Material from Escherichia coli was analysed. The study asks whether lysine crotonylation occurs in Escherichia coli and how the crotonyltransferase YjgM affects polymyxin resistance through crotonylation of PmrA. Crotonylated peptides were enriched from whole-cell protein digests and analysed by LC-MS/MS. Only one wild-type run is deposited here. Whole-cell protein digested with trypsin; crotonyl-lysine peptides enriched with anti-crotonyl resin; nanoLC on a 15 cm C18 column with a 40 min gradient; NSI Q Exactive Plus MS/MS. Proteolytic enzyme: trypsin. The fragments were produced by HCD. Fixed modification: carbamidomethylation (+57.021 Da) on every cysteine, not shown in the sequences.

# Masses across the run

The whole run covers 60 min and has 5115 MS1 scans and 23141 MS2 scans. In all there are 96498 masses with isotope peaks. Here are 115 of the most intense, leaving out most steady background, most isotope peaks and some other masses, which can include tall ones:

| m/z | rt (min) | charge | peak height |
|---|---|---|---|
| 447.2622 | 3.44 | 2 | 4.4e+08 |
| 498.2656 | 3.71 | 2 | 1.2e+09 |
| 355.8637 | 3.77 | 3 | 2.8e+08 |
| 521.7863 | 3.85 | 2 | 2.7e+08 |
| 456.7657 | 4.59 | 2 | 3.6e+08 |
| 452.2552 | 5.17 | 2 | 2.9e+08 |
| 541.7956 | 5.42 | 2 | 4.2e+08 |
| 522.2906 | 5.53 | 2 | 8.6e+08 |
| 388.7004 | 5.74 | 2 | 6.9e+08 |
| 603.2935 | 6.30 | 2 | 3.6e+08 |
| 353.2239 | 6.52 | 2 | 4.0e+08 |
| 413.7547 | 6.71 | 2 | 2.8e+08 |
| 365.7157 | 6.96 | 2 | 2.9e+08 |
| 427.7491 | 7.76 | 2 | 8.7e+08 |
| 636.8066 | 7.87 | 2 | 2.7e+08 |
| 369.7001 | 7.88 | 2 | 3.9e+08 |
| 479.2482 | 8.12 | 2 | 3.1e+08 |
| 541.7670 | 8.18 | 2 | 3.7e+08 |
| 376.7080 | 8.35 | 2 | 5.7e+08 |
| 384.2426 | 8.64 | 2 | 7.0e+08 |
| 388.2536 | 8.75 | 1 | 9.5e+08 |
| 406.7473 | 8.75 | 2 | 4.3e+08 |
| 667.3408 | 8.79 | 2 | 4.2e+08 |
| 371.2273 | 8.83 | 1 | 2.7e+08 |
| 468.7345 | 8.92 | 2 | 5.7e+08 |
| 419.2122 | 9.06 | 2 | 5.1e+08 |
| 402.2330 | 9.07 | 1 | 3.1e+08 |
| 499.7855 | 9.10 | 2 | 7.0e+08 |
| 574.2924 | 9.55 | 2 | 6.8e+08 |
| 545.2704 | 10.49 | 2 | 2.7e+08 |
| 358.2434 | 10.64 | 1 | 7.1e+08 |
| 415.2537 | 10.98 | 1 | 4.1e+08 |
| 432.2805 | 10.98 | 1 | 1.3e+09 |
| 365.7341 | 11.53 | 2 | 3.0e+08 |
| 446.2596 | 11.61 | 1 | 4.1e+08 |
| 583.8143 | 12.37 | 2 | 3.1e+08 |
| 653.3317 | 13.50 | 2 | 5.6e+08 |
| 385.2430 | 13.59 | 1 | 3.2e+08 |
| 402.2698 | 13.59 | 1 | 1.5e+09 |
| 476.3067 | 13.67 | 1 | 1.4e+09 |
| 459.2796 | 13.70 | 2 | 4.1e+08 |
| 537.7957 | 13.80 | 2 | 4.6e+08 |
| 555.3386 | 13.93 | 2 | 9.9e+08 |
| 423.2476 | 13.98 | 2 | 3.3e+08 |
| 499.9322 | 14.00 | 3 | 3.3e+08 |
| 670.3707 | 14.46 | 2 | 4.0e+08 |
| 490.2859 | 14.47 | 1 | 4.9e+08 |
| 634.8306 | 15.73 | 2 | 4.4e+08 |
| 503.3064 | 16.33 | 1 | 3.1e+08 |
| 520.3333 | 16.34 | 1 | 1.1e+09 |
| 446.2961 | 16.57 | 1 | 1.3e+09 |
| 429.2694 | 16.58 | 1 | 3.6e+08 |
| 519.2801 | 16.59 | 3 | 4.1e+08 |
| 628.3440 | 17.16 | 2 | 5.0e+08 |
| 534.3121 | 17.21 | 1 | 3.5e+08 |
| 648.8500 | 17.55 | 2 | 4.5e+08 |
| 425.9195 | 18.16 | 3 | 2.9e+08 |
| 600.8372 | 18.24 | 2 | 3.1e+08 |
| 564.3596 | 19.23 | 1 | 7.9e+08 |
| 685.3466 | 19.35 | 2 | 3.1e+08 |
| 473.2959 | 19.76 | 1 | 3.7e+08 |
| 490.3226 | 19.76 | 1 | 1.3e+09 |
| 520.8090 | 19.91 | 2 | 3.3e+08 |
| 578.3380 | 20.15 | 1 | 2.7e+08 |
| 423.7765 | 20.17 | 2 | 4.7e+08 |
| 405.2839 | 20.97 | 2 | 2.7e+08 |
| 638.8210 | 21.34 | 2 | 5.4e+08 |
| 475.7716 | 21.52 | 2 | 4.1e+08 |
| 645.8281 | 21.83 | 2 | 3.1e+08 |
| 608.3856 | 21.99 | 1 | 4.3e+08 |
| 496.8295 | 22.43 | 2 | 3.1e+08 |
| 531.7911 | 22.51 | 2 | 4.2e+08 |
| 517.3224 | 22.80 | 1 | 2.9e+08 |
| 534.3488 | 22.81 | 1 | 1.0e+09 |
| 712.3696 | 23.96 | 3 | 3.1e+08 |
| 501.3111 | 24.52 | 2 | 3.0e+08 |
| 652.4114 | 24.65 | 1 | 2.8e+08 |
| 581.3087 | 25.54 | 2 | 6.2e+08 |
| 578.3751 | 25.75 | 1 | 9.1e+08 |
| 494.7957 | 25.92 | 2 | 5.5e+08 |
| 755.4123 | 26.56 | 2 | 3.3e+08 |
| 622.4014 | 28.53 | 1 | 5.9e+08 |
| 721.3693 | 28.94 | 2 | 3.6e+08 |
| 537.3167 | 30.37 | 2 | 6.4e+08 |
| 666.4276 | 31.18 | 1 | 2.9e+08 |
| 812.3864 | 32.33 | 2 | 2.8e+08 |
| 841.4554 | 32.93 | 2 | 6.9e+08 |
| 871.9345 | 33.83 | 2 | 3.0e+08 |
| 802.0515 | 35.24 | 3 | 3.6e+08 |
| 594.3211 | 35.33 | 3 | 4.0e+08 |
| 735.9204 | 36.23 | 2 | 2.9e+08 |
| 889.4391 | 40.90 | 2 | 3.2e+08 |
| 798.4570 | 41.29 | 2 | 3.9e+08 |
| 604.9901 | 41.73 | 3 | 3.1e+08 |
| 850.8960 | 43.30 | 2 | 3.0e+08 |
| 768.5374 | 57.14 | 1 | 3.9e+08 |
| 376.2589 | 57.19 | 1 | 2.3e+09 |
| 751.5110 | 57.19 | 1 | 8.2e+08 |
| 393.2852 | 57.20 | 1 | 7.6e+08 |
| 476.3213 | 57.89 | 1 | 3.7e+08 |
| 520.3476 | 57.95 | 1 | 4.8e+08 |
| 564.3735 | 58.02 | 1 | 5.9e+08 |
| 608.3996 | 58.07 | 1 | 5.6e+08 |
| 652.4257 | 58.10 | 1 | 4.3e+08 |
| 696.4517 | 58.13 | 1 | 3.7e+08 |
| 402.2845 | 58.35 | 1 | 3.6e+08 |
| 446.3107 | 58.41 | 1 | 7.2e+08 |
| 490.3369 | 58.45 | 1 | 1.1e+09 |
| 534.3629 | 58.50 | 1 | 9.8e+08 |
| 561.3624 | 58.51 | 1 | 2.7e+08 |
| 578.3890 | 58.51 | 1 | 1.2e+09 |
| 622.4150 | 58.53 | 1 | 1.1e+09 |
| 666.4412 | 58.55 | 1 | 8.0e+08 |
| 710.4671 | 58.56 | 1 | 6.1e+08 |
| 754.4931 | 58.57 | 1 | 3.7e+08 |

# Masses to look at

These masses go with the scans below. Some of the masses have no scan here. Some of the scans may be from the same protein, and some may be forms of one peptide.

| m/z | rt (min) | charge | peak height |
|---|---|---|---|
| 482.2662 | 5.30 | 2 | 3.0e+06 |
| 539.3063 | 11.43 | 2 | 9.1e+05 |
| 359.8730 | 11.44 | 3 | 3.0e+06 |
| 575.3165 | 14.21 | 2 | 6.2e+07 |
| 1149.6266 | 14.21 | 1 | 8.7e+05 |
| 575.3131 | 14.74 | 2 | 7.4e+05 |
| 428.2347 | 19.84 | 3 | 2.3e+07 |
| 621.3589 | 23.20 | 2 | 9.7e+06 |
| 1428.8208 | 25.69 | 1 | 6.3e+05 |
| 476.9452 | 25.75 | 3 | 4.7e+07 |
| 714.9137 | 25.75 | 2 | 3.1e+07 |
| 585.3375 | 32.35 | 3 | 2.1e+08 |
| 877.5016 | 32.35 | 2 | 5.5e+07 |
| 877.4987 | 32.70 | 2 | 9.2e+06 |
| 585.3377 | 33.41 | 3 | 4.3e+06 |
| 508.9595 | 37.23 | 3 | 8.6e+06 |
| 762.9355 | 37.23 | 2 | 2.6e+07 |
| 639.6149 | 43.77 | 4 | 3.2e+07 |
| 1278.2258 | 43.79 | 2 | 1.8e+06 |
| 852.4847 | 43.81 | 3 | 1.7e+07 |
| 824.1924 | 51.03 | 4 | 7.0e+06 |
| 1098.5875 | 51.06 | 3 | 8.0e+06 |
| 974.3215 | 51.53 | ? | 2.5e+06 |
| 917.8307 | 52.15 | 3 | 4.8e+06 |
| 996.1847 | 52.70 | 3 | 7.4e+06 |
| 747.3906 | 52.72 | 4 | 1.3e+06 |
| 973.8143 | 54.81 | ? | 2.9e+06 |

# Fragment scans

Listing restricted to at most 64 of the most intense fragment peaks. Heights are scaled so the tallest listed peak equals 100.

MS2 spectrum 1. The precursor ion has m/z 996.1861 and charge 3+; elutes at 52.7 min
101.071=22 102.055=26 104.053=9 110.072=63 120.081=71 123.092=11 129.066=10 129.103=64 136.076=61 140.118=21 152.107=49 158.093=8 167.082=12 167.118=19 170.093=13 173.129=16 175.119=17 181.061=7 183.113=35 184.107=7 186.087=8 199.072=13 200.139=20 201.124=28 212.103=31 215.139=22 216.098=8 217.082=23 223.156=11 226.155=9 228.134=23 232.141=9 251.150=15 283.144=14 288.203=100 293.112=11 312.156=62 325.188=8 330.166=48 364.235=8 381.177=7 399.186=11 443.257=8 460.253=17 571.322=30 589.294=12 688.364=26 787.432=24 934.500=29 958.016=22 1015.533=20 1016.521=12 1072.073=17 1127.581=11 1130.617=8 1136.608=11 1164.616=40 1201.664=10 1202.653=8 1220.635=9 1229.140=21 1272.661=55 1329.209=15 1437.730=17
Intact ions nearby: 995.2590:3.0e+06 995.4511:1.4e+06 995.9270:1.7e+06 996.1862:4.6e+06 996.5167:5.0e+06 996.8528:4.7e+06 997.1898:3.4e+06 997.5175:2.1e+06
Match: ISELSEGQIDTLRDEVAK(cr)FVVEGDLR
Confidence: near certain, 99%
From: Small ribosomal subunit protein uS13 (rpsM, P0A7T1)
Assigned peaks: 101.071: immonium Q | 102.055: immonium E | 120.081: immonium F | 158.093: y1-NH3 | 173.129: a2 | 175.119: y1 | 183.113: b2-H2O | 186.087: int GQ | 199.072: int SE-H2O | 201.124: b2 | 215.139: int TL | 217.082: int SE | 288.203: y2 | 312.156: b3-H2O | 330.166: b3 | 460.253: y4 | 589.294: y5 | 688.364: y6 | 787.432: y7 | 934.500: y8 | 958.016: y16 2+ | 1015.533: y17 2+ | 1072.073: y18 2+ | 1127.581: y19-NH3 2+ | 1130.617: y9 | 1164.616: y20 2+ | 1201.664: y10 | 1220.635: y21-NH3 2+ | 1229.140: y21 2+ | 1272.661: y22 2+

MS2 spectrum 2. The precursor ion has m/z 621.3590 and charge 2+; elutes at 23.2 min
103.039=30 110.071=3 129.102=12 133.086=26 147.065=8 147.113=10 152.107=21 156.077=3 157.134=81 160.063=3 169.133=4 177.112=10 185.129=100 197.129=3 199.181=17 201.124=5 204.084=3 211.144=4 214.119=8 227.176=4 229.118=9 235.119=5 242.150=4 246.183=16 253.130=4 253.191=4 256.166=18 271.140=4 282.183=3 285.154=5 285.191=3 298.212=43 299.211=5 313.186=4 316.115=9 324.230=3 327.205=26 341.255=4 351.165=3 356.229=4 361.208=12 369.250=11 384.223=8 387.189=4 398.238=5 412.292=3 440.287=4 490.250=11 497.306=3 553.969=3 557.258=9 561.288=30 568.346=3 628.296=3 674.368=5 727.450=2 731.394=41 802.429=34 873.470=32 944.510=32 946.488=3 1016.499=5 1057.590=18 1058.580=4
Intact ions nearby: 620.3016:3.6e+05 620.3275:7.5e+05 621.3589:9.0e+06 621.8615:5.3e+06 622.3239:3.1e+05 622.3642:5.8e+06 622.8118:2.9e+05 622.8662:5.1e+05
Match: AILAAAGIAEDVK
Confidence: near certain, 99%
From: Small ribosomal subunit protein uS13 (rpsM, P0A7T1)
Assigned peaks: 129.102: y1-H2O | 147.113: y1 | 157.134: a2 | 185.129: b2 | 199.181: int IL-CO | 214.119: int AAA | 227.176: int IL | 242.150: int AGI | 246.183: y2 | 256.166: int LAA | 271.140: int AAAG | 298.212: b3 | 313.186: int AAGI | 316.115: int AED | 327.205: int LAAA | 341.255: a4 | 361.208: y3 | 369.250: b4 | 412.292: a5 | 440.287: b5 | 490.250: y4 | 561.288: y5 | 568.346: b7 | 674.368: y6 | 731.394: y7 | 802.429: y8 | 873.470: y9 | 944.510: y10 | 1057.590: y11

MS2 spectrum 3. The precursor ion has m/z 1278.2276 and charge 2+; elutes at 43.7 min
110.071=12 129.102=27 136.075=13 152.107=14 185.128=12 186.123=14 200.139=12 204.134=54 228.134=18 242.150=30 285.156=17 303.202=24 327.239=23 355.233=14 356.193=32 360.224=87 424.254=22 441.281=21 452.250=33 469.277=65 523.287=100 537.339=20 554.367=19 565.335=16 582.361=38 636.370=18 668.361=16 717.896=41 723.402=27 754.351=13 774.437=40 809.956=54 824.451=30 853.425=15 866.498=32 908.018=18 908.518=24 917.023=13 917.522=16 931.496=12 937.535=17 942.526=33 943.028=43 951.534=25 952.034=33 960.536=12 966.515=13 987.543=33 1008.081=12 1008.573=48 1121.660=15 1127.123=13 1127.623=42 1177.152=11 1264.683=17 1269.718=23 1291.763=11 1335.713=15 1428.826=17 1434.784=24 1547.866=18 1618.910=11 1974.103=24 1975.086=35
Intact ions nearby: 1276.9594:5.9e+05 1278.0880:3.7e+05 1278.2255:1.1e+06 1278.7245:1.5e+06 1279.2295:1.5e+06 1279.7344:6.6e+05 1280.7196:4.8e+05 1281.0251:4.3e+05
Match: IAGINIPDHK(cr)HAVIALTSIYGVGK
Confidence: near certain, 99%
From: Small ribosomal subunit protein uS13 (rpsM, P0A7T1)
Assigned peaks: 110.071: immonium H | 129.102: y1-H2O | 136.075: immonium Y | 185.128: b2 | 186.123: y2-H2O | 200.139: int IN-CO | 204.134: y2 | 228.134: int IN | 242.150: b3 | 285.156: int GIN | 303.202: y3 | 327.239: a4 | 355.233: b4 | 356.193: int AGIN | 360.224: y4 | 441.281: a5 | 452.250: b5-NH3 | 469.277: b5 | 523.287: y5 | 554.367: a6 | 565.335: b6-NH3 | 582.361: b6 | 636.370: y6 | 668.361: b12 2+ | 717.896: b13 2+ | 723.402: y7 | 774.437: b14 2+ | 809.956: b15 2+ | 824.451: y8 | 866.498: b16 2+ | 908.018: b17-H2O 2+ | 908.518: b17-H2O 2+ iso1 | 917.023: b17 2+ | 917.522: b17 2+ iso1 | 931.496: b9 | 937.535: y9 | 951.534: b18-H2O 2+ | 952.034: b18-NH3 2+ | 960.536: b18 2+ | 987.543: y18 2+ | 1008.081: b19-H2O 2+ | 1008.573: y10 | 1121.660: y11 | 1127.123: b21 2+ | 1127.623: b10 | 1177.152: y22-H2O 2+ | 1264.683: b11 | 1269.718: prec-NH3 2+ | 1291.763: y13 | 1335.713: b12 | 1428.826: y14 | 1434.784: b13 | 1547.866: b14 | 1618.910: b15

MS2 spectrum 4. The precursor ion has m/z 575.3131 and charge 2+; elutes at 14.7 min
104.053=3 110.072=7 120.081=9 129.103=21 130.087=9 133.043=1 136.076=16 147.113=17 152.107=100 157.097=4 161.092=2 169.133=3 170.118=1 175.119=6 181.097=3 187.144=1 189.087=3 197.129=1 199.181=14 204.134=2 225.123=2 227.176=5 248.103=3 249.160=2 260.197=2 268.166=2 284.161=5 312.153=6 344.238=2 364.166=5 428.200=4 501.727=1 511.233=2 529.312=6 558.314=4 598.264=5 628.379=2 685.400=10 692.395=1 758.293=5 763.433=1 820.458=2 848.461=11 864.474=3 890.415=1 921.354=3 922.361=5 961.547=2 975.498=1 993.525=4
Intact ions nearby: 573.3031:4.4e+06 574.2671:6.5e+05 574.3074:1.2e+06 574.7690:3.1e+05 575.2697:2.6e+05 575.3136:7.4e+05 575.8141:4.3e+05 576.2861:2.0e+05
Match: TSIYGVGK(cr)TR
Confidence: very likely, 90%
From: Small ribosomal subunit protein uS13 (rpsM, P0A7T1)
Assigned peaks: 136.076: immonium Y | 161.092: a2 | 175.119: y1 | 189.087: b2 | 284.161: b3-H2O | 529.312: y4 | 628.379: y5 | 685.400: y6 | 848.461: y7 | 961.547: y8

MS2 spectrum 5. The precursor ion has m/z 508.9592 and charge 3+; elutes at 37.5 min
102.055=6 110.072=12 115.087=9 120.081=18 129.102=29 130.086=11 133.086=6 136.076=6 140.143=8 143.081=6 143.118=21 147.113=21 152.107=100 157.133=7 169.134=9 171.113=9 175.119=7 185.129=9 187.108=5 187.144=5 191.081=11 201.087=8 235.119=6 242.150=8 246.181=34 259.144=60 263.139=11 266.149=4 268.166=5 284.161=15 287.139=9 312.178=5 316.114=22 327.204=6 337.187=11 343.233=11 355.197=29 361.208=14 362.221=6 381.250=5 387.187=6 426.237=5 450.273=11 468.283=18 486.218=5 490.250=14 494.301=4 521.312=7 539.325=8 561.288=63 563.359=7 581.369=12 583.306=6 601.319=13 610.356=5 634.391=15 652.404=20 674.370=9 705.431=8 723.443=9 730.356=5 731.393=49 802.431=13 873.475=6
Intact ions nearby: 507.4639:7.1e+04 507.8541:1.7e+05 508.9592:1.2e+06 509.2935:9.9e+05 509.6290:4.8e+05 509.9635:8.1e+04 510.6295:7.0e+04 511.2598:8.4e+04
Against scan 2, this peptide measures about 283.15 Da heavier. The peaks in common include scan 2's y2, y3, y4, y5, y6, y7, y8 and y9. Moved by the same mass: that scan's b2 to 468.283 (b4 here), b3 to 581.369 (b5 here), b4 to 652.404 (b6 here), b5 to 723.443 (b7 here).
Match: SK(cr)AILAAAGIAEDVK
Confidence: near certain, 99%
From: Small ribosomal subunit protein uS13 (rpsM, P0A7T1)
Assigned peaks: 102.055: immonium E | 115.087: int AA-CO | 129.102: y1-H2O | 130.086: y1-NH3 | 143.081: int AA | 143.118: int GI-CO | 147.113: y1 | 157.133: int AI-CO | 171.113: int GI | 185.129: int AI | 201.087: int AE | 242.150: int AGI | 246.181: y2 | 266.149: b2-H2O | 268.166: int K(cr)A | 284.161: b2 | 316.114: int AED | 327.204: a3 | 337.187: b3-H2O | 355.197: b3 | 361.208: y3 | 362.221: b7 2+ | 381.250: int K(cr)AI | 450.273: b4-H2O | 468.283: b4 | 490.250: y4 | 561.288: y5 | 563.359: b5-H2O | 581.369: b5 | 634.391: b6-H2O | 652.404: b6 | 674.370: y6 | 705.431: b7-H2O | 723.443: b7 | 731.393: y7 | 802.431: y8 | 873.475: y9

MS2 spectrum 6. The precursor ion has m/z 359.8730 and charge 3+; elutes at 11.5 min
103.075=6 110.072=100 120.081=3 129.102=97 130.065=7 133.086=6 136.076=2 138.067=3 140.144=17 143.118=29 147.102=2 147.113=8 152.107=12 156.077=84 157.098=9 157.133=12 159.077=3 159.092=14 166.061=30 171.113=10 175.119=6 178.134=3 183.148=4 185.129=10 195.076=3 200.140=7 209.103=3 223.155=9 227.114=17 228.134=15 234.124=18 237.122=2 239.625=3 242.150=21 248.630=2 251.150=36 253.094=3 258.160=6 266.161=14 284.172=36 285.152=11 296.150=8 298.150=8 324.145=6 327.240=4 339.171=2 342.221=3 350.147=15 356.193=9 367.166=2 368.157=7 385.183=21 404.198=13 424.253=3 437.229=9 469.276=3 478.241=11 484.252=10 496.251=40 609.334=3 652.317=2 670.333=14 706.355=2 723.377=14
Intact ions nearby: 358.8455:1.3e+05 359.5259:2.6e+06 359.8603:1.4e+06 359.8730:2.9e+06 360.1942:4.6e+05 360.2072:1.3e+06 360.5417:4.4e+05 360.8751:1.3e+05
Compared with scan 3, this peptide measures about 1477.84 Da lighter. Shared peaks include that scan's b2, b3 and b5.
Match: IAGINIPDHK
Confidence: near certain, 99%
From: Small ribosomal subunit protein uS13 (rpsM, P0A7T1)
Assigned peaks: 110.072: immonium H | 129.102: y1-H2O | 147.113: y1 | 157.133: a2 | 185.129: b2 | 239.625: y4-H2O 2+ | 242.150: b3 | 248.630: y4 2+ | 266.161: y2-H2O | 284.172: y2 | 350.147: int PDH | 356.193: int AGIN | 469.276: b5 | 478.241: y4-H2O | 496.251: y4 | 609.334: y5 | 706.355: y6-NH3 | 723.377: y6

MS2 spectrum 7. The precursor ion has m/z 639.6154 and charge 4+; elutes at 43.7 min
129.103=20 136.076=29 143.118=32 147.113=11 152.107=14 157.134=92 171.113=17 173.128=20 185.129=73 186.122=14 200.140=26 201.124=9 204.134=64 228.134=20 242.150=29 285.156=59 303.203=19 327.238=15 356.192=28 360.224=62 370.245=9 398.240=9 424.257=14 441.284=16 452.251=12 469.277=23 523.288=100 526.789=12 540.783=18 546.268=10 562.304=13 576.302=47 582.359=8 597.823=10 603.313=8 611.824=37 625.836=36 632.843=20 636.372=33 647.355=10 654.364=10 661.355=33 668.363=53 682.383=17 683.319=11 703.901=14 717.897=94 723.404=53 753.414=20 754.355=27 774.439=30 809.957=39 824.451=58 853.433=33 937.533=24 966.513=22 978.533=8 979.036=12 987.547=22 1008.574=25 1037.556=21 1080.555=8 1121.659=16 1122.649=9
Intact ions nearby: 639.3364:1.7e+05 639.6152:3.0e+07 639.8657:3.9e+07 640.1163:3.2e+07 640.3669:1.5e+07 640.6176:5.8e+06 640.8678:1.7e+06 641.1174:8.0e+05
The same neutral mass as scan 3, in a different charge state and at about the same time. Recurring here: that scan's y5, y6, y7, y8, y9, y10, y11 and y18 2+.
Match: IAGINIPDHK(cr)HAVIALTSIYGVGK
Confidence: near certain, 99%
From: Small ribosomal subunit protein uS13 (rpsM, P0A7T1)
Assigned peaks: 129.103: y1-H2O | 136.076: immonium Y | 143.118: int GI-CO | 147.113: y1 | 152.107: y3 2+ | 157.134: a2 | 171.113: int GI | 173.128: int SI-CO | 185.129: b2 | 186.122: y2-H2O | 200.140: int IN-CO | 201.124: int SI | 204.134: y2 | 228.134: int IN | 242.150: b3 | 285.156: int GIN | 303.203: y3 | 356.192: int AGIN | 360.224: y4 | 398.240: int GINI | 441.284: a5 | 452.251: b5-NH3 | 469.277: b5 | 523.288: y5 | 546.268: int PDHK(cr) | 582.359: b6 | 632.843: b11 2+ | 636.372: y6 | 668.363: b12 2+ | 717.897: b13 2+ | 723.404: y7 | 774.439: b14 2+ | 809.957: b15 2+ | 824.451: y8 | 937.533: y9 | 978.533: y18-H2O 2+ | 979.036: y18-NH3 2+ | 987.547: y18 2+ | 1008.574: y10 | 1121.659: y11

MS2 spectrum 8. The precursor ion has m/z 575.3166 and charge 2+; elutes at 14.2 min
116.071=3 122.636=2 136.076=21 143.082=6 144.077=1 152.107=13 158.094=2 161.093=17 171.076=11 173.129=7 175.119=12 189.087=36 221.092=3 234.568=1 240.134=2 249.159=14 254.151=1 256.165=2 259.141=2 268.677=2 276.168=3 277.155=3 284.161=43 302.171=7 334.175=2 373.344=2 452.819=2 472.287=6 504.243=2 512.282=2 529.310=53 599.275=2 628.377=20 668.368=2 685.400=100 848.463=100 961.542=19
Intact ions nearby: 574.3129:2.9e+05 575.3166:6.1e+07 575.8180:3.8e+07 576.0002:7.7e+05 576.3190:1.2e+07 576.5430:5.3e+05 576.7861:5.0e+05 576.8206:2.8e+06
Same precursor as scan 4. Shared peaks include scan 4's b2, y1, y4, y5, y6, y7 and y8.
Match: TSIYGVGK(cr)TR
Confidence: very likely, 90%
From: Small ribosomal subunit protein uS13 (rpsM, P0A7T1)
Assigned peaks: 136.076: immonium Y | 158.094: y1-NH3 | 161.093: a2 | 171.076: b2-H2O | 175.119: y1 | 189.087: b2 | 221.092: int YG | 249.159: int IY-CO | 254.151: int GK(cr) | 259.141: y2-NH3 | 276.168: y2 | 277.155: int IY | 284.161: b3-H2O | 302.171: b3 | 334.175: int IYG | 472.287: y3 | 504.243: b5-H2O | 512.282: y4-NH3 | 529.310: y4 | 628.377: y5 | 668.368: y6-NH3 | 685.400: y6 | 848.463: y7 | 961.542: y8

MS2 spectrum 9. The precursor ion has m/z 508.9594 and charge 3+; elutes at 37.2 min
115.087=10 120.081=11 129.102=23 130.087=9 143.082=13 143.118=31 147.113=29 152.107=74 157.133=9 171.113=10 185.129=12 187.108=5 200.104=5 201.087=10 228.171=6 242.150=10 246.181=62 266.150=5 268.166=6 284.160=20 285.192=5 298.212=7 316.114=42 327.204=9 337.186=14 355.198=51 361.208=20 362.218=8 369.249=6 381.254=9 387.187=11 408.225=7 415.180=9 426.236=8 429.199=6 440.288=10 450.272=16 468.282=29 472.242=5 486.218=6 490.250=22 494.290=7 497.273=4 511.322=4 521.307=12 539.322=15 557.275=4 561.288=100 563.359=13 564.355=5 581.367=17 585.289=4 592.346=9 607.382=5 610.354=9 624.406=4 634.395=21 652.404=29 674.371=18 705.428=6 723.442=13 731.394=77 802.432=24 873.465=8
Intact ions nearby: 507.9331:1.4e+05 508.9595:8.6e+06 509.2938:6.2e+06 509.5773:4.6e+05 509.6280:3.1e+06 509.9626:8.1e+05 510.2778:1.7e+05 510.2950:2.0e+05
Same precursor as scan 5 and at about the same time. Shared peaks include scan 5's y2, y3, y4, y5, y6, y7, y8 and y9.
Match: SK(cr)AILAAAGIAEDVK
Confidence: near certain, 99%
From: Small ribosomal subunit protein uS13 (rpsM, P0A7T1)
Assigned peaks: 115.087: int AA-CO | 129.102: y1-H2O | 130.087: y1-NH3 | 143.082: int AA | 143.118: int GI-CO | 147.113: y1 | 157.133: int AI-CO | 171.113: int GI | 185.129: int AI | 200.104: int AAG | 201.087: int AE | 228.171: y2-H2O | 242.150: int AGI | 246.181: y2 | 266.150: b2-H2O | 268.166: int K(cr)A | 284.160: b2 | 298.212: int AIL | 316.114: int AED | 327.204: a3 | 337.186: b3-H2O | 355.198: b3 | 361.208: y3 | 369.249: int AILA | 415.180: int AEDV | 429.199: int IAED | 440.288: a4 | 450.272: b4-H2O | 468.282: b4 | 472.242: y4-H2O | 490.250: y4 | 561.288: y5 | 563.359: b5-H2O | 581.367: b5 | 624.406: a6 | 634.395: b6-H2O | 652.404: b6 | 674.371: y6 | 705.428: b7-H2O | 723.442: b7 | 731.394: y7 | 802.432: y8 | 873.465: y9

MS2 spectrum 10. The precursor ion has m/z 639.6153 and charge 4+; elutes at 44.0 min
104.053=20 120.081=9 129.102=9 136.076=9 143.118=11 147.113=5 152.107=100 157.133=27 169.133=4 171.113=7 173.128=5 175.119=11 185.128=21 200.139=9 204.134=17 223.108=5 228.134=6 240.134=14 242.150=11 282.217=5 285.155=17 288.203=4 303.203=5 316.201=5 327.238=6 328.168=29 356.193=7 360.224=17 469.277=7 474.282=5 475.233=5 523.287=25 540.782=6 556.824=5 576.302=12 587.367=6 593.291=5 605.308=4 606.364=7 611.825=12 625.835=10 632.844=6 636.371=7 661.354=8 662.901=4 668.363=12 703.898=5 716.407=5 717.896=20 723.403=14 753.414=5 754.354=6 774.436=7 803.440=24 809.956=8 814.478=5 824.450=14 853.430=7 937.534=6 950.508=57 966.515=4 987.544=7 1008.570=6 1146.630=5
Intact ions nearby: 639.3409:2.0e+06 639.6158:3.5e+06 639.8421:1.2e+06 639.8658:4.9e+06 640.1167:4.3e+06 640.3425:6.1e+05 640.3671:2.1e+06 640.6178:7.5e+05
Same precursor as scan 7 and at about the same time. Shared peaks include that scan's y4, y5, y6, y7, y8, y9, y10 and y18 2+.
Match: IAGINIPDHK(cr)HAVIALTSIYGVGK
Confidence: near certain, 99%
From: Small ribosomal subunit protein uS13 (rpsM, P0A7T1)
Assigned peaks: 129.102: y1-H2O | 136.076: immonium Y | 143.118: int GI-CO | 147.113: y1 | 152.107: y3 2+ | 157.133: a2 | 171.113: int GI | 185.128: b2 | 200.139: int IN-CO | 204.134: y2 | 228.134: int IN | 242.150: b3 | 285.155: int GIN | 303.203: y3 | 356.193: int AGIN | 360.224: y4 | 469.277: b5 | 523.287: y5 | 632.844: b11 2+ | 636.371: y6 | 668.363: b12 2+ | 717.896: b13 2+ | 723.403: y7 | 774.436: b14 2+ | 809.956: b15 2+ | 824.450: y8 | 937.534: y9 | 987.544: y18 2+ | 1008.570: y10

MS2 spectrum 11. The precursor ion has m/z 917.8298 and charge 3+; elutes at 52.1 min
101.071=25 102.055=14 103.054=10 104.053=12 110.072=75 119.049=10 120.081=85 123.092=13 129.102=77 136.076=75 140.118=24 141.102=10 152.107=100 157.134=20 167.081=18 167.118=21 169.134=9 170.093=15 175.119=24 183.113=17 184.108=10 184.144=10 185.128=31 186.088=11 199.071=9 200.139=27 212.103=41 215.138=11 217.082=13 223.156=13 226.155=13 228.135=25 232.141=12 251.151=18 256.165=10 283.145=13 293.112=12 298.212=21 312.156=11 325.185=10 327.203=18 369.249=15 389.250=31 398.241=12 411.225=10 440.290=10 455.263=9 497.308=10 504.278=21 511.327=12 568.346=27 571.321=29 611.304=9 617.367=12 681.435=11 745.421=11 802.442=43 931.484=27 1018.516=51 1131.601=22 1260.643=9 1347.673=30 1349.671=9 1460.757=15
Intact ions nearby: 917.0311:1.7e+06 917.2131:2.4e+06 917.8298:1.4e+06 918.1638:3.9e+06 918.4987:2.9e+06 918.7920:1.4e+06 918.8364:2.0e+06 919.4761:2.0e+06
Relative to scan 2, the neutral mass is about 1509.76 Da heavier. The peaks in common include scan 2's b2, b3, b4, b5 and b7.
Match: AILAAAGIAEDVK(cr)ISELSEGQIDTLR
Confidence: near certain, 99%
From: Small ribosomal subunit protein uS13 (rpsM, P0A7T1)
Assigned peaks: 101.071: immonium Q | 102.055: immonium E | 157.134: a2 | 167.118: b2-H2O | 175.119: y1 | 185.128: b2 | 256.165: int LAA | 298.212: b3 | 327.203: int LAAA | 369.249: b4 | 389.250: y3 | 411.225: int DVK(cr) | 440.290: b5 | 504.278: y4 | 511.327: b6 | 568.346: b7 | 617.367: y5 | 681.435: b8 | 745.421: y6 | 802.442: y7 | 931.484: y8 | 1018.516: y9 | 1131.601: y10 | 1260.643: y11 | 1347.673: y12 | 1460.757: y13

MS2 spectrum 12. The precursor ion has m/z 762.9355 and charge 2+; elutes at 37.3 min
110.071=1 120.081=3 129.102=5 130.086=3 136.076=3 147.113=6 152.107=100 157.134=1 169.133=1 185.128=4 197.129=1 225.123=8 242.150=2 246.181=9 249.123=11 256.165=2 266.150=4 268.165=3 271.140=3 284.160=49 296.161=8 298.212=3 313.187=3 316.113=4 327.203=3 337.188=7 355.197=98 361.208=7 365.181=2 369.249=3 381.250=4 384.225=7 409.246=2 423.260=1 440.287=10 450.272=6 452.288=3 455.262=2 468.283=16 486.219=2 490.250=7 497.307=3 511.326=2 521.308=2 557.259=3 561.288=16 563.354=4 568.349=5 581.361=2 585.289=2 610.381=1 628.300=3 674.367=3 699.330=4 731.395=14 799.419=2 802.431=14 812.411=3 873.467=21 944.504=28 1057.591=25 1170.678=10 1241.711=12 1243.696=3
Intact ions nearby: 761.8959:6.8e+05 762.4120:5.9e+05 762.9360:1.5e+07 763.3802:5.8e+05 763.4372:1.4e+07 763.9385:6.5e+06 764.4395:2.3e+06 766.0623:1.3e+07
The same neutral mass as scan 9, in a different charge state and at about the same time. Shared peaks include scan 9's y2, y3, y4, y5, y6, y7, y8 and y9.
Match: SK(cr)AILAAAGIAEDVK
Confidence: near certain, 99%
From: Small ribosomal subunit protein uS13 (rpsM, P0A7T1)
Assigned peaks: 129.102: y1-H2O | 130.086: y1-NH3 | 147.113: y1 | 157.134: int AI-CO | 185.128: int AI | 242.150: int AGI | 246.181: y2 | 256.165: a2 | 266.150: b2-H2O | 268.165: int K(cr)A | 271.140: int AAAG | 284.160: b2 | 298.212: int AIL | 313.187: int AAGI | 316.113: int AED | 327.203: a3 | 337.188: b3-H2O | 355.197: b3 | 361.208: y3 | 369.249: int AILA | 381.250: int K(cr)AI | 440.287: a4 | 450.272: b4-H2O | 468.283: b4 | 490.250: y4 | 561.288: y5 | 563.354: b5-H2O | 581.361: b5 | 674.367: y6 | 731.395: y7 | 802.431: y8 | 873.467: y9 | 944.504: y10 | 1057.591: y11 | 1170.678: y12 | 1241.711: y13

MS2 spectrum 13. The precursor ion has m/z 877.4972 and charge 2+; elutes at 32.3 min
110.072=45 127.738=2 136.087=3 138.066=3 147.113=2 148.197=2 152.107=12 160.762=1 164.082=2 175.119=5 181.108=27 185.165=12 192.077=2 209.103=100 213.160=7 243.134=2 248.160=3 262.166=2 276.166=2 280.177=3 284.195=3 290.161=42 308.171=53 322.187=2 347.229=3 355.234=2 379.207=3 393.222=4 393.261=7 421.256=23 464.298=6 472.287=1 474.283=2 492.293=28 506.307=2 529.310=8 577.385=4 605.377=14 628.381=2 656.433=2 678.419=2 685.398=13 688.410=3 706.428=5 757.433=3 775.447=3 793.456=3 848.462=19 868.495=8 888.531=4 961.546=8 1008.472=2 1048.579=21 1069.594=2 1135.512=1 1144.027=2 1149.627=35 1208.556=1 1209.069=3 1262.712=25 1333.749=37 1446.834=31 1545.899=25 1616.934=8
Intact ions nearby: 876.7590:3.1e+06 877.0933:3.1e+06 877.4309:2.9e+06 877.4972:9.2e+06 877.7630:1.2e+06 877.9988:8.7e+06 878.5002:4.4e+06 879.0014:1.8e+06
Against scan 8, this peptide measures about 604.36 Da heavier. Shared peaks include that scan's y1, y2, y3, y4, y5, y6, y7 and y8. Shifted by that mass: that scan's b2 to 793.456 (b8 here).
Match: HAVIALTSIYGVGK(cr)TR
Confidence: very likely, 90%
From: Small ribosomal subunit protein uS13 (rpsM, P0A7T1)
Assigned peaks: 110.072: immonium H | 175.119: y1 | 181.108: a2 | 185.165: int VI-CO | 209.103: b2 | 213.160: int VI | 276.166: y2 | 280.177: a3 | 284.195: int AVI | 290.161: b3-H2O | 308.171: b3 | 355.234: int AVIA | 393.261: a4 | 421.256: b4 | 464.298: a5 | 472.287: y3 | 474.283: b5-H2O | 492.293: b5 | 529.310: y4 | 577.385: a6 | 605.377: b6 | 628.381: y5 | 685.398: y6 | 688.410: b7-H2O | 706.428: b7 | 775.447: b8-H2O | 793.456: b8 | 848.462: y7 | 868.495: prec-H2O 2+ | 888.531: b9-H2O | 961.546: y8 | 1048.579: y9 | 1149.627: y10 | 1262.712: y11 | 1333.749: y12 | 1446.834: y13 | 1545.899: y14 | 1616.934: y15

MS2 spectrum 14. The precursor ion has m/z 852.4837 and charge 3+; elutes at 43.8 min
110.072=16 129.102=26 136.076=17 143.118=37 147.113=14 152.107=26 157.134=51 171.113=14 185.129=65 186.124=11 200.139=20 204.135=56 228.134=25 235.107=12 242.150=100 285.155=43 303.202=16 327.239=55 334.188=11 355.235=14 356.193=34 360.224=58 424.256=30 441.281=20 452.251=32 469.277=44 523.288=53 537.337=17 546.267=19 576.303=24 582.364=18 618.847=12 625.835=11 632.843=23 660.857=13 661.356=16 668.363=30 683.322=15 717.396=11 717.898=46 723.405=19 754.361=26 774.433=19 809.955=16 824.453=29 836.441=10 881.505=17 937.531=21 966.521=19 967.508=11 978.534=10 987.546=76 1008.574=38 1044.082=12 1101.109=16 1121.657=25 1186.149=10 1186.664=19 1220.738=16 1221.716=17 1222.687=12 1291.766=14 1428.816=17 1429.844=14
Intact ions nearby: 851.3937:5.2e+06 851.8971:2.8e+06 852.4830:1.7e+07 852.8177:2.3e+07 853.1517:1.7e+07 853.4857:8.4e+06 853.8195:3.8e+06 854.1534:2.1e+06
Same neutral mass as scan 10, in a different charge state and at about the same time. The peaks in common include that scan's y3 2+, y4, y5, y7, y8, y9, y10 and y18 2+.
Match: IAGINIPDHK(cr)HAVIALTSIYGVGK
Confidence: near certain, 99%
From: Small ribosomal subunit protein uS13 (rpsM, P0A7T1)
Assigned peaks: 110.072: immonium H | 129.102: y1-H2O | 136.076: immonium Y | 143.118: int GI-CO | 147.113: y1 | 152.107: y3 2+ | 157.134: a2 | 171.113: int GI | 185.129: b2 | 186.124: y2-H2O | 200.139: int IN-CO | 204.135: y2 | 228.134: int IN | 242.150: b3 | 285.155: int GIN | 303.202: y3 | 327.239: a4 | 334.188: int HK(cr) | 355.235: b4 | 356.193: int AGIN | 360.224: y4 | 441.281: a5 | 452.251: b5-NH3 | 469.277: b5 | 523.288: y5 | 546.267: int PDHK(cr) | 582.364: b6 | 632.843: b11 2+ | 668.363: b12 2+ | 717.898: b13 2+ | 723.405: y7 | 754.361: int PDHK(cr)HA | 774.433: b14 2+ | 809.955: b15 2+ | 824.453: y8 | 881.505: y16 2+ | 937.531: y9 | 978.534: y18-H2O 2+ | 987.546: y18 2+ | 1008.574: y10 | 1044.082: y19 2+ | 1101.109: y20 2+ | 1121.657: y11 | 1220.738: y12 | 1291.766: y13 | 1428.816: y14

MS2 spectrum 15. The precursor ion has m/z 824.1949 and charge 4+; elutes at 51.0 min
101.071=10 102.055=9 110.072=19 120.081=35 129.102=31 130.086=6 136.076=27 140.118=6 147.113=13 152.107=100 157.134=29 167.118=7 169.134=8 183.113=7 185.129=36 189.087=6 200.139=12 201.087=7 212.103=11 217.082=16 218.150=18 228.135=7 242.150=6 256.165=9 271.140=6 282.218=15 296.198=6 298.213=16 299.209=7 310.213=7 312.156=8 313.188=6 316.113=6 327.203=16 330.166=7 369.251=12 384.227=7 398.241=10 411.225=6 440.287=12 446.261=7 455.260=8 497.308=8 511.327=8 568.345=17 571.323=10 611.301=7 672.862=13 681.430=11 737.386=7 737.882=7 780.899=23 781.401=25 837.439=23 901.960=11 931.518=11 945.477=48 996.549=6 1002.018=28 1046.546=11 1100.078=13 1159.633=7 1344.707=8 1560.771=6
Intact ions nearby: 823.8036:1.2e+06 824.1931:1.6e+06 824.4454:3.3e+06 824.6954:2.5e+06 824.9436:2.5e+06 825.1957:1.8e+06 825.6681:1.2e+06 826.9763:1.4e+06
Relative to scan 11, this peptide measures about 542.28 Da heavier. Shared peaks include scan 11's b2, b3, b4, b5, b6, b7 and b8. Moved by the same mass: that scan's y3 to 931.518 (y8 here), y4 to 1046.546 (y9 here), y5 to 1159.633 (y10 here), y7 to 1344.707 (y12 here).
Match: AILAAAGIAEDVK(cr)ISELSEGQIDTLRDEVAK
Confidence: near certain, 99%
From: Small ribosomal subunit protein uS13 (rpsM, P0A7T1)
Assigned peaks: 101.071: immonium Q | 102.055: immonium E | 129.102: y1-H2O | 130.086: y1-NH3 | 147.113: y1 | 157.134: a2 | 167.118: b2-H2O | 185.129: b2 | 189.087: int SE-CO | 200.139: y2-H2O | 201.087: int AE | 217.082: int SE | 218.150: y2 | 242.150: int QI | 256.165: int LAA | 271.140: int AAAG | 282.218: int K(cr)I-CO | 296.198: int VK(cr) | 298.213: b3 | 299.209: y3-H2O | 310.213: int K(cr)I | 312.156: int ISE-H2O | 313.188: int AAGI | 316.113: int AED | 327.203: int LAAA | 330.166: int ISE | 369.251: b4 | 411.225: int DVK(cr) | 440.287: b5 | 446.261: y4 | 511.327: b6 | 568.345: b7 | 672.862: y12 2+ | 681.430: b8 | 737.386: y13 2+ | 737.882: y13 2+ iso1 | 780.899: y14 2+ | 781.401: y14 2+ iso1 | 837.439: y15 2+ | 901.960: y16 2+ | 931.518: y8 | 945.477: y17 2+ | 1002.018: y18 2+ | 1046.546: y9 | 1100.078: y19 2+ | 1159.633: y10 | 1344.707: y12

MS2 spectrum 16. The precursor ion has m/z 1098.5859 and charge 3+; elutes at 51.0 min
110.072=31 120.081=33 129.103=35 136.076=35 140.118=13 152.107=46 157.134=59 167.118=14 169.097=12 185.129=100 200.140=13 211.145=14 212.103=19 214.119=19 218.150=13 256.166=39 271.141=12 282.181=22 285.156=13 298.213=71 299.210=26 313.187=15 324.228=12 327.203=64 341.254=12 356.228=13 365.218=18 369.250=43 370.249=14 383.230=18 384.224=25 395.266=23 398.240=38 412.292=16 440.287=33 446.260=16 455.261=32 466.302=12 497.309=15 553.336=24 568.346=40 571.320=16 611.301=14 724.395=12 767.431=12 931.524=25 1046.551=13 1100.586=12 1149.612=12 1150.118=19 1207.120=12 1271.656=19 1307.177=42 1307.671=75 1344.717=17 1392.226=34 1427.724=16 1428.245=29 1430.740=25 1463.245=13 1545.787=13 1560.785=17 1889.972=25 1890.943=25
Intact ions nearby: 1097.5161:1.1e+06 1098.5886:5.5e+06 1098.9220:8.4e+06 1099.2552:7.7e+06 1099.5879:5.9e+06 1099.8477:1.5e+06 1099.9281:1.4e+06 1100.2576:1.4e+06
The same neutral mass as scan 15, in a different charge state and at about the same time. Shared peaks include that scan's b4, b5, b7, y2, y4, y8, y9 and y12.
Match: AILAAAGIAEDVK(cr)ISELSEGQIDTLRDEVAK
Confidence: near certain, 99%
From: Small ribosomal subunit protein uS13 (rpsM, P0A7T1)
Assigned peaks: 129.103: y1-H2O | 157.134: a2 | 167.118: b2-H2O | 185.129: b2 | 200.140: y2-H2O | 214.119: int AAA | 218.150: y2 | 256.166: int LAA | 271.141: int AAAG | 298.213: b3 | 299.210: y3-H2O | 313.187: int AAGI | 327.203: int LAAA | 341.254: a4 | 369.250: b4 | 412.292: a5 | 440.287: b5 | 446.260: y4 | 568.346: b7 | 571.320: y10-H2O 2+ | 931.524: y8 | 1046.551: y9 | 1149.612: y20 2+ | 1150.118: y20 2+ iso1 | 1207.120: y21 2+ | 1271.656: y22 2+ | 1307.177: y23 2+ | 1307.671: y23 2+ iso1 | 1344.717: y12 | 1392.226: y25 2+ | 1427.724: y26 2+ | 1463.245: y27 2+ | 1560.785: y14 | 1889.972: y17

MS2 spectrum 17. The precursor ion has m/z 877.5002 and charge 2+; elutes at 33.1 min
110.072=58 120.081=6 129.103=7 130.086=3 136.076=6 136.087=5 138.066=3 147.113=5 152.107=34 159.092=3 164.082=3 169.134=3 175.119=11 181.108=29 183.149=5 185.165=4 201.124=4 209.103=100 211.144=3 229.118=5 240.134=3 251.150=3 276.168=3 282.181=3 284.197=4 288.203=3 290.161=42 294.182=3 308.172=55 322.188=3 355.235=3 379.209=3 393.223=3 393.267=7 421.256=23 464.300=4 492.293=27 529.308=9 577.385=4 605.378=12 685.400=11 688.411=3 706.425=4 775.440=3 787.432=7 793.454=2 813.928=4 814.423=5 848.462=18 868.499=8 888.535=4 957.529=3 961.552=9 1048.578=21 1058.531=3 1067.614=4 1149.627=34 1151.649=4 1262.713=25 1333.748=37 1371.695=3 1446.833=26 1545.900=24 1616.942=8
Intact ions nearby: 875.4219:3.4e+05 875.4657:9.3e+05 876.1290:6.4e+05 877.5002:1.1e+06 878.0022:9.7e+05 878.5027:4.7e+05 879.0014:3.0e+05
The same precursor as scan 13. The peaks in common include scan 13's y8, y9, y10, y11, y12, y13, y14 and y15.
Match: HAVIALTSIYGVGK(cr)TR
Confidence: near certain, 99%
From: Small ribosomal subunit protein uS13 (rpsM, P0A7T1)
Assigned peaks: 110.072: immonium H | 136.076: immonium Y | 175.119: y1 | 181.108: a2 | 201.124: int SI | 209.103: b2 | 276.168: y2 | 284.197: int AVI | 290.161: b3-H2O | 308.172: b3 | 355.235: int AVIA | 421.256: b4 | 464.300: a5 | 492.293: b5 | 529.308: y4 | 577.385: a6 | 605.378: b6 | 685.400: y6 | 688.411: b7-H2O | 706.425: b7 | 775.440: b8-H2O | 793.454: b8 | 848.462: y7 | 868.499: prec-H2O 2+ | 888.535: b9-H2O | 961.552: y8 | 1048.578: y9 | 1149.627: y10 | 1262.713: y11 | 1333.748: y12 | 1446.833: y13 | 1545.900: y14 | 1616.942: y15

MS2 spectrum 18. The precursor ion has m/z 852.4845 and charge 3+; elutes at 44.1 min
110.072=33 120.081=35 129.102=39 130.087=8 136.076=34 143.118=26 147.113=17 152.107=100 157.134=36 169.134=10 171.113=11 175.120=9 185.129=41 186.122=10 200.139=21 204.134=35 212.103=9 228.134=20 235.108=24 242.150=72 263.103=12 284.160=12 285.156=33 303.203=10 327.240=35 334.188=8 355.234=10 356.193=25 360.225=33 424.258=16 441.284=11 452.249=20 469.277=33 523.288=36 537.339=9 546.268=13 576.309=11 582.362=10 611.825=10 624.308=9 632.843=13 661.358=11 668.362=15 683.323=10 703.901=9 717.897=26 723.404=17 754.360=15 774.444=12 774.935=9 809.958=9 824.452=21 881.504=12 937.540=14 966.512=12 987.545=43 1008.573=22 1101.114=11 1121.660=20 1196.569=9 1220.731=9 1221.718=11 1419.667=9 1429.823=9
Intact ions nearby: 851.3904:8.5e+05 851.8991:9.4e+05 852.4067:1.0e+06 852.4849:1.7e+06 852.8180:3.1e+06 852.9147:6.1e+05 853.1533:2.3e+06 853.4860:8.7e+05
Same neutral mass as scan 10, at another charge and at about the same time. The peaks in common include that scan's y3 2+, y4, y5, y7, y8, y9, y10 and y18 2+.
Match: IAGINIPDHK(cr)HAVIALTSIYGVGK
Confidence: near certain, 99%
From: Small ribosomal subunit protein uS13 (rpsM, P0A7T1)
Assigned peaks: 110.072: immonium H | 129.102: y1-H2O | 130.087: y1-NH3 | 136.076: immonium Y | 143.118: int GI-CO | 147.113: y1 | 152.107: y3 2+ | 157.134: a2 | 171.113: int GI | 185.129: b2 | 186.122: y2-H2O | 200.139: int IN-CO | 204.134: y2 | 228.134: int IN | 242.150: b3 | 285.156: int GIN | 303.203: y3 | 327.240: a4 | 334.188: int HK(cr) | 355.234: b4 | 356.193: int AGIN | 360.225: y4 | 441.284: a5 | 452.249: b5-NH3 | 469.277: b5 | 523.288: y5 | 546.268: int PDHK(cr) | 582.362: b6 | 632.843: b11 2+ | 668.362: b12 2+ | 683.323: int PDHK(cr)H | 717.897: b13 2+ | 723.404: y7 | 754.360: int PDHK(cr)HA | 774.444: b14 2+ | 809.958: b15 2+ | 824.452: y8 | 881.504: y16 2+ | 937.540: y9 | 987.545: y18 2+ | 1008.573: y10 | 1101.114: y20 2+ | 1121.660: y11 | 1220.731: y12

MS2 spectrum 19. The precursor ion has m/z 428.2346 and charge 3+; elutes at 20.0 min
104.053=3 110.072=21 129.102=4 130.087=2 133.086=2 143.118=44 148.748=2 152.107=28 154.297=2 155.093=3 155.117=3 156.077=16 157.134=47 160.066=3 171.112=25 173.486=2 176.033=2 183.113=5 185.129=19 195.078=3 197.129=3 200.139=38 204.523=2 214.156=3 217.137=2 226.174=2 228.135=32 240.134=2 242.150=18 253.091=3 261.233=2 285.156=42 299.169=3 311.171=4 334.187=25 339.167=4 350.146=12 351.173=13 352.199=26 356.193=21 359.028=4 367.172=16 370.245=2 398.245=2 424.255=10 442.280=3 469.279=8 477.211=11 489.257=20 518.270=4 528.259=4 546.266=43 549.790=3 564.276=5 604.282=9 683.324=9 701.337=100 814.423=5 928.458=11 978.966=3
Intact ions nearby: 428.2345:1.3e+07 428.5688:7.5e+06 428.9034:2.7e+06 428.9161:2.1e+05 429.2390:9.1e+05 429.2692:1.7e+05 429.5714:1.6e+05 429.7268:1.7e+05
Against scan 14, the neutral mass is about 1272.75 Da lighter. Shared peaks include scan 14's b2, b3 and b5. Moved by the same mass, divided by the ion's charge: that scan's y18 2+ to 351.173 (y5 2+ here).
Match: IAGINIPDHK(cr)H
Confidence: very likely, 90%
From: Small ribosomal subunit protein uS13 (rpsM, P0A7T1)
Assigned peaks: 110.072: immonium H | 143.118: int GI-CO | 156.077: y1 | 157.134: a2 | 171.112: int GI | 185.129: b2 | 200.139: int IN-CO | 214.156: a3 | 228.135: int IN | 242.150: b3 | 285.156: int GIN | 334.187: y2-H2O | 350.146: int PDH | 351.173: y5 2+ | 352.199: y2 | 356.193: int AGIN | 469.279: b5 | 489.257: y3 | 546.266: int PDHK(cr) | 549.790: y9 2+ | 604.282: y4 | 683.324: y5-H2O | 701.337: y5 | 814.423: y6 | 928.458: y7

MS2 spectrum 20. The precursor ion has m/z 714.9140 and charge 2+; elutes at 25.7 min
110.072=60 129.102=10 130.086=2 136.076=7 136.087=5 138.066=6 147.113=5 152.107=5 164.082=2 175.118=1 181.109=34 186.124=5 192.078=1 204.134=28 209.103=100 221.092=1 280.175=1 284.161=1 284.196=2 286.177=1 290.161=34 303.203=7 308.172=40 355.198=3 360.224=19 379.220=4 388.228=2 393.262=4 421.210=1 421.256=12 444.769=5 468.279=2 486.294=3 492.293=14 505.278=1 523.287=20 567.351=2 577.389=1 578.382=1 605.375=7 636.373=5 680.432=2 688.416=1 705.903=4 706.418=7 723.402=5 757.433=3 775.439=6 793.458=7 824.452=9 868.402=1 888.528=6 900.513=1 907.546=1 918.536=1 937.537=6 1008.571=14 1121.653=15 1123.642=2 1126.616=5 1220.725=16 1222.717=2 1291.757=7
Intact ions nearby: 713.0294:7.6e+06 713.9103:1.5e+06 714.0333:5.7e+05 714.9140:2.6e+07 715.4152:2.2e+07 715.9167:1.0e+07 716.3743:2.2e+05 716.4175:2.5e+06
Against scan 13, this peptide measures about 325.17 Da lighter. Recurring here: scan 13's b2, b3, b4, b5, b6, b7 and b8. Moved by the same mass: that scan's y6 to 360.224 (y4 here), y7 to 523.287 (y5 here), y8 to 636.373 (y6 here), y9 to 723.402 (y7 here), y10 to 824.452 (y8 here).
Match: HAVIALTSIYGVGK
Confidence: near certain, 99%
From: Small ribosomal subunit protein uS13 (rpsM, P0A7T1)
Assigned peaks: 110.072: immonium H | 129.102: y1-H2O | 130.086: y1-NH3 | 136.076: immonium Y | 147.113: y1 | 181.109: a2 | 186.124: y2-H2O | 204.134: y2 | 209.103: b2 | 221.092: int YG | 280.175: a3 | 284.196: int AVI | 286.177: y3-NH3 | 290.161: b3-H2O | 303.203: y3 | 308.172: b3 | 360.224: y4 | 388.228: b8-H2O 2+ | 393.262: a4 | 421.210: int SIYG | 421.256: b4 | 444.769: b9-H2O 2+ | 492.293: b5 | 523.287: y5 | 605.375: b6 | 636.373: y6 | 688.416: b7-H2O | 705.903: prec-H2O 2+ | 706.418: b7 | 723.402: y7 | 775.439: b8-H2O | 793.458: b8 | 824.452: y8 | 888.528: b9-H2O | 937.537: y9 | 1008.571: y10 | 1121.653: y11 | 1126.616: b11 | 1220.725: y12 | 1291.757: y13

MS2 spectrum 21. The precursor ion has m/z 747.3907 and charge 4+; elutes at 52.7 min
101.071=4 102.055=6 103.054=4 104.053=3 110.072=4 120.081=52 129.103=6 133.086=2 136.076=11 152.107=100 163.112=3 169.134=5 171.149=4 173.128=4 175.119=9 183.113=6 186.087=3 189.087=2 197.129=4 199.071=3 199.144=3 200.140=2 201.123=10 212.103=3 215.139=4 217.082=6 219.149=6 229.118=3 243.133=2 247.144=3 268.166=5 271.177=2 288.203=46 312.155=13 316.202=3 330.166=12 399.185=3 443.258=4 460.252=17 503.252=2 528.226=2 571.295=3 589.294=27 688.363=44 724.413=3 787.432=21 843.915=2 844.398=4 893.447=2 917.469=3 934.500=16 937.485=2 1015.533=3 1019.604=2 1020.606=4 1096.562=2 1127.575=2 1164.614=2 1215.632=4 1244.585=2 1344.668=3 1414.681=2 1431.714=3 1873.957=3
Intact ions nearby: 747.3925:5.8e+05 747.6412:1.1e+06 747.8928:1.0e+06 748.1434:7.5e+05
The same neutral mass as scan 1, in a different charge state and at about the same time. Recurring here: that scan's y2, y4, y5, y6, y7, y8, y17 2+ and y20 2+.
Match: ISELSEGQIDTLRDEVAK(cr)FVVEGDLR
Confidence: near certain, 99%
From: Small ribosomal subunit protein uS13 (rpsM, P0A7T1)
Assigned peaks: 101.071: immonium Q | 102.055: immonium E | 120.081: immonium F | 171.149: int VV-CO | 173.128: a2 | 175.119: y1 | 183.113: b2-H2O | 186.087: int GQ | 189.087: int SE-CO | 197.129: int TL-H2O | 199.071: int SE-H2O | 199.144: int VV | 201.123: b2 | 215.139: int TL | 217.082: int SE | 219.149: int FV-CO | 229.118: int ID | 243.133: int EL | 247.144: int FV | 268.166: int AK(cr) | 271.177: y2-NH3 | 288.203: y2 | 312.155: b3-H2O | 330.166: b3 | 460.252: y4 | 589.294: y5 | 688.363: y6 | 787.432: y7 | 843.915: b15 2+ | 844.398: b8 | 893.447: b16 2+ | 917.469: y8-NH3 | 934.500: y8 | 1015.533: y17 2+ | 1164.614: y20 2+

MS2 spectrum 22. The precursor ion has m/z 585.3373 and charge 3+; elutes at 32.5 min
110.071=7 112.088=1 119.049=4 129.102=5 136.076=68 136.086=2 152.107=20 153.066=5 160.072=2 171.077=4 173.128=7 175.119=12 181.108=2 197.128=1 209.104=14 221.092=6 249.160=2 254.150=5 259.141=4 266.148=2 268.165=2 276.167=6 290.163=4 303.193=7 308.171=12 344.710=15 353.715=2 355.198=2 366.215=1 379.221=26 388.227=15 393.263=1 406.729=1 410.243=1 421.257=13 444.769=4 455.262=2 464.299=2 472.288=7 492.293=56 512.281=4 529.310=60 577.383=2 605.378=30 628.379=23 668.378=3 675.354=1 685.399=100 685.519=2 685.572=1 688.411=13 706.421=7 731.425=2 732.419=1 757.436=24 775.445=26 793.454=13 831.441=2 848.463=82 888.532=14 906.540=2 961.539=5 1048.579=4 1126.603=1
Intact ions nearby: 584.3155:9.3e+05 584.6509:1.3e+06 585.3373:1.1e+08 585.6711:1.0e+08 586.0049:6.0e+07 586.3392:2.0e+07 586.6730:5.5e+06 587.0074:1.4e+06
The same neutral mass as scan 17, at another charge. Shared peaks include scan 17's b8, y1, y2, y4, y6, y7, y8 and y9.
Match: HAVIALTSIYGVGK(cr)TR
Confidence: near certain, 99%
From: Small ribosomal subunit protein uS13 (rpsM, P0A7T1)
Assigned peaks: 110.071: immonium H | 112.088: immonium R-NH3 | 136.076: immonium Y | 175.119: y1 | 181.108: a2 | 209.104: b2 | 221.092: int YG | 254.150: int GK(cr) | 259.141: y2-NH3 | 276.167: y2 | 290.163: b3-H2O | 303.193: b6 2+ | 308.171: b3 | 344.710: b7-H2O 2+ | 353.715: b7 2+ | 355.198: int GK(cr)T | 388.227: b8-H2O 2+ | 393.263: a4 | 410.243: int GVGK(cr) | 421.257: b4 | 444.769: b9-H2O 2+ | 455.262: y3-NH3 | 464.299: a5 | 472.288: y3 | 492.293: b5 | 512.281: y4-NH3 | 529.310: y4 | 577.383: a6 | 605.378: b6 | 628.379: y5 | 668.378: y6-NH3 | 685.399: y6 | 688.411: b7-H2O | 706.421: b7 | 775.445: b8-H2O | 793.454: b8 | 831.441: y7-NH3 | 848.463: y7 | 888.532: b9-H2O | 906.540: b9 | 961.539: y8 | 1048.579: y9

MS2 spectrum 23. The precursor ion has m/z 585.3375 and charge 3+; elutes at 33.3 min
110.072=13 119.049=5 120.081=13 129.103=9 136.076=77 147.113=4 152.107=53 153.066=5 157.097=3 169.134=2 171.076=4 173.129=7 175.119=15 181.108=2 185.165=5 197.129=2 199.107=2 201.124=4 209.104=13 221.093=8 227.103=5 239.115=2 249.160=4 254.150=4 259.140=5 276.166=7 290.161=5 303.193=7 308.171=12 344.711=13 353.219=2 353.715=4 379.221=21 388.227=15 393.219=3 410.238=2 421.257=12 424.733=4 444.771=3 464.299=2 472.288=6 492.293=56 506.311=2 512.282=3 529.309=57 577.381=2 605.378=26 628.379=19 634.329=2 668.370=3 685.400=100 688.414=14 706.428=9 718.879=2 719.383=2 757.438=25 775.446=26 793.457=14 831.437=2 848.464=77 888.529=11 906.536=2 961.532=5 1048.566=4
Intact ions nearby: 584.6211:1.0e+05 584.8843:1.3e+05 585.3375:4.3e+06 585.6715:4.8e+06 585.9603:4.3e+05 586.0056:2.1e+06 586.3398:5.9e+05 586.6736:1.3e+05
Same precursor as scan 22. The peaks in common include that scan's y1, y2, y3, y4, y5, y6, y7 and y9.
Match: HAVIALTSIYGVGK(cr)TR
Confidence: near certain, 99%
From: Small ribosomal subunit protein uS13 (rpsM, P0A7T1)
Assigned peaks: 110.072: immonium H | 129.103: int GV-CO | 136.076: immonium Y | 157.097: int GV | 173.129: int SI-CO | 175.119: y1 | 181.108: a2 | 201.124: int SI | 209.104: b2 | 221.093: int YG | 254.150: int GK(cr) | 259.140: y2-NH3 | 276.166: y2 | 290.161: b3-H2O | 303.193: b6 2+ | 308.171: b3 | 344.711: b7-H2O 2+ | 353.219: int VGK(cr) | 353.715: b7 2+ | 388.227: b8-H2O 2+ | 410.238: int GVGK(cr) | 421.257: b4 | 424.733: y7 2+ | 444.771: b9-H2O 2+ | 464.299: a5 | 472.288: y3 | 492.293: b5 | 512.282: y4-NH3 | 529.309: y4 | 577.381: a6 | 605.378: b6 | 628.379: y5 | 668.370: y6-NH3 | 685.400: y6 | 688.414: b7-H2O | 706.428: b7 | 775.446: b8-H2O | 793.457: b8 | 831.437: y7-NH3 | 848.464: y7 | 888.529: b9-H2O | 906.536: b9 | 1048.566: y9

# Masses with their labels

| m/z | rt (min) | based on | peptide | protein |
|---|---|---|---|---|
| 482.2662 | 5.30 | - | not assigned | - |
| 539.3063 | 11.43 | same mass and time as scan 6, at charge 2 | IAGINIPDHK | rpsM |
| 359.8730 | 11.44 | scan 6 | IAGINIPDHK | rpsM |
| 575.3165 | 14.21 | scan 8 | TSIYGVGK(cr)TR | rpsM |
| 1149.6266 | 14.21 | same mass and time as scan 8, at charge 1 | TSIYGVGK(cr)TR | rpsM |
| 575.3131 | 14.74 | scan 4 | TSIYGVGK(cr)TR | rpsM |
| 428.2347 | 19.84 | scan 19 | IAGINIPDHK(cr)H | rpsM |
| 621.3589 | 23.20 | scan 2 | AILAAAGIAEDVK | rpsM |
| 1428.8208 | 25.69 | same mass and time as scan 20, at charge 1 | HAVIALTSIYGVGK | rpsM |
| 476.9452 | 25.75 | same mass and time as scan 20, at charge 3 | HAVIALTSIYGVGK | rpsM |
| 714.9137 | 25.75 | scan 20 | HAVIALTSIYGVGK | rpsM |
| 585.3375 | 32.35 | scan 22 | HAVIALTSIYGVGK(cr)TR | rpsM |
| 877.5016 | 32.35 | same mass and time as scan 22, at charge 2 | HAVIALTSIYGVGK(cr)TR | rpsM |
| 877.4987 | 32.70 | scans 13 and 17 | HAVIALTSIYGVGK(cr)TR | rpsM |
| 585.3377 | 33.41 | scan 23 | HAVIALTSIYGVGK(cr)TR | rpsM |
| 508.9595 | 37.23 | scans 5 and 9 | SK(cr)AILAAAGIAEDVK | rpsM |
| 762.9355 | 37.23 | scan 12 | SK(cr)AILAAAGIAEDVK | rpsM |
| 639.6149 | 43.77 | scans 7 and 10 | IAGINIPDHK(cr)HAVIALTSIYGVGK | rpsM |
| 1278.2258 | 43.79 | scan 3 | IAGINIPDHK(cr)HAVIALTSIYGVGK | rpsM |
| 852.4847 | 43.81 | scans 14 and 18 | IAGINIPDHK(cr)HAVIALTSIYGVGK | rpsM |
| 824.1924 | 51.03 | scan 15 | AILAAAGIAEDVK(cr)ISELSEGQIDTLRDEVAK | rpsM |
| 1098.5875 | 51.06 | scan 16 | AILAAAGIAEDVK(cr)ISELSEGQIDTLRDEVAK | rpsM |
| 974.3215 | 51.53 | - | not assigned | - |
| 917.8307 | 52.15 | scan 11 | AILAAAGIAEDVK(cr)ISELSEGQIDTLR | rpsM |
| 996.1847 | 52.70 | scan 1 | ISELSEGQIDTLRDEVAK(cr)FVVEGDLR | rpsM |
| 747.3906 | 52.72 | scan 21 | ISELSEGQIDTLRDEVAK(cr)FVVEGDLR | rpsM |
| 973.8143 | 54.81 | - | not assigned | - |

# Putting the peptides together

- Scans 1, 2, 3, 4, 5, 6, 7, 8, 9, 10, 11, 12, 13, 14, 15, 16, 17, 18, 19, 20, 21, 22 and 23: 11 peptides of Small ribosomal subunit protein uS13 (rpsM, P0A7T1). These scans cover residues 4-70 of its 118 residues.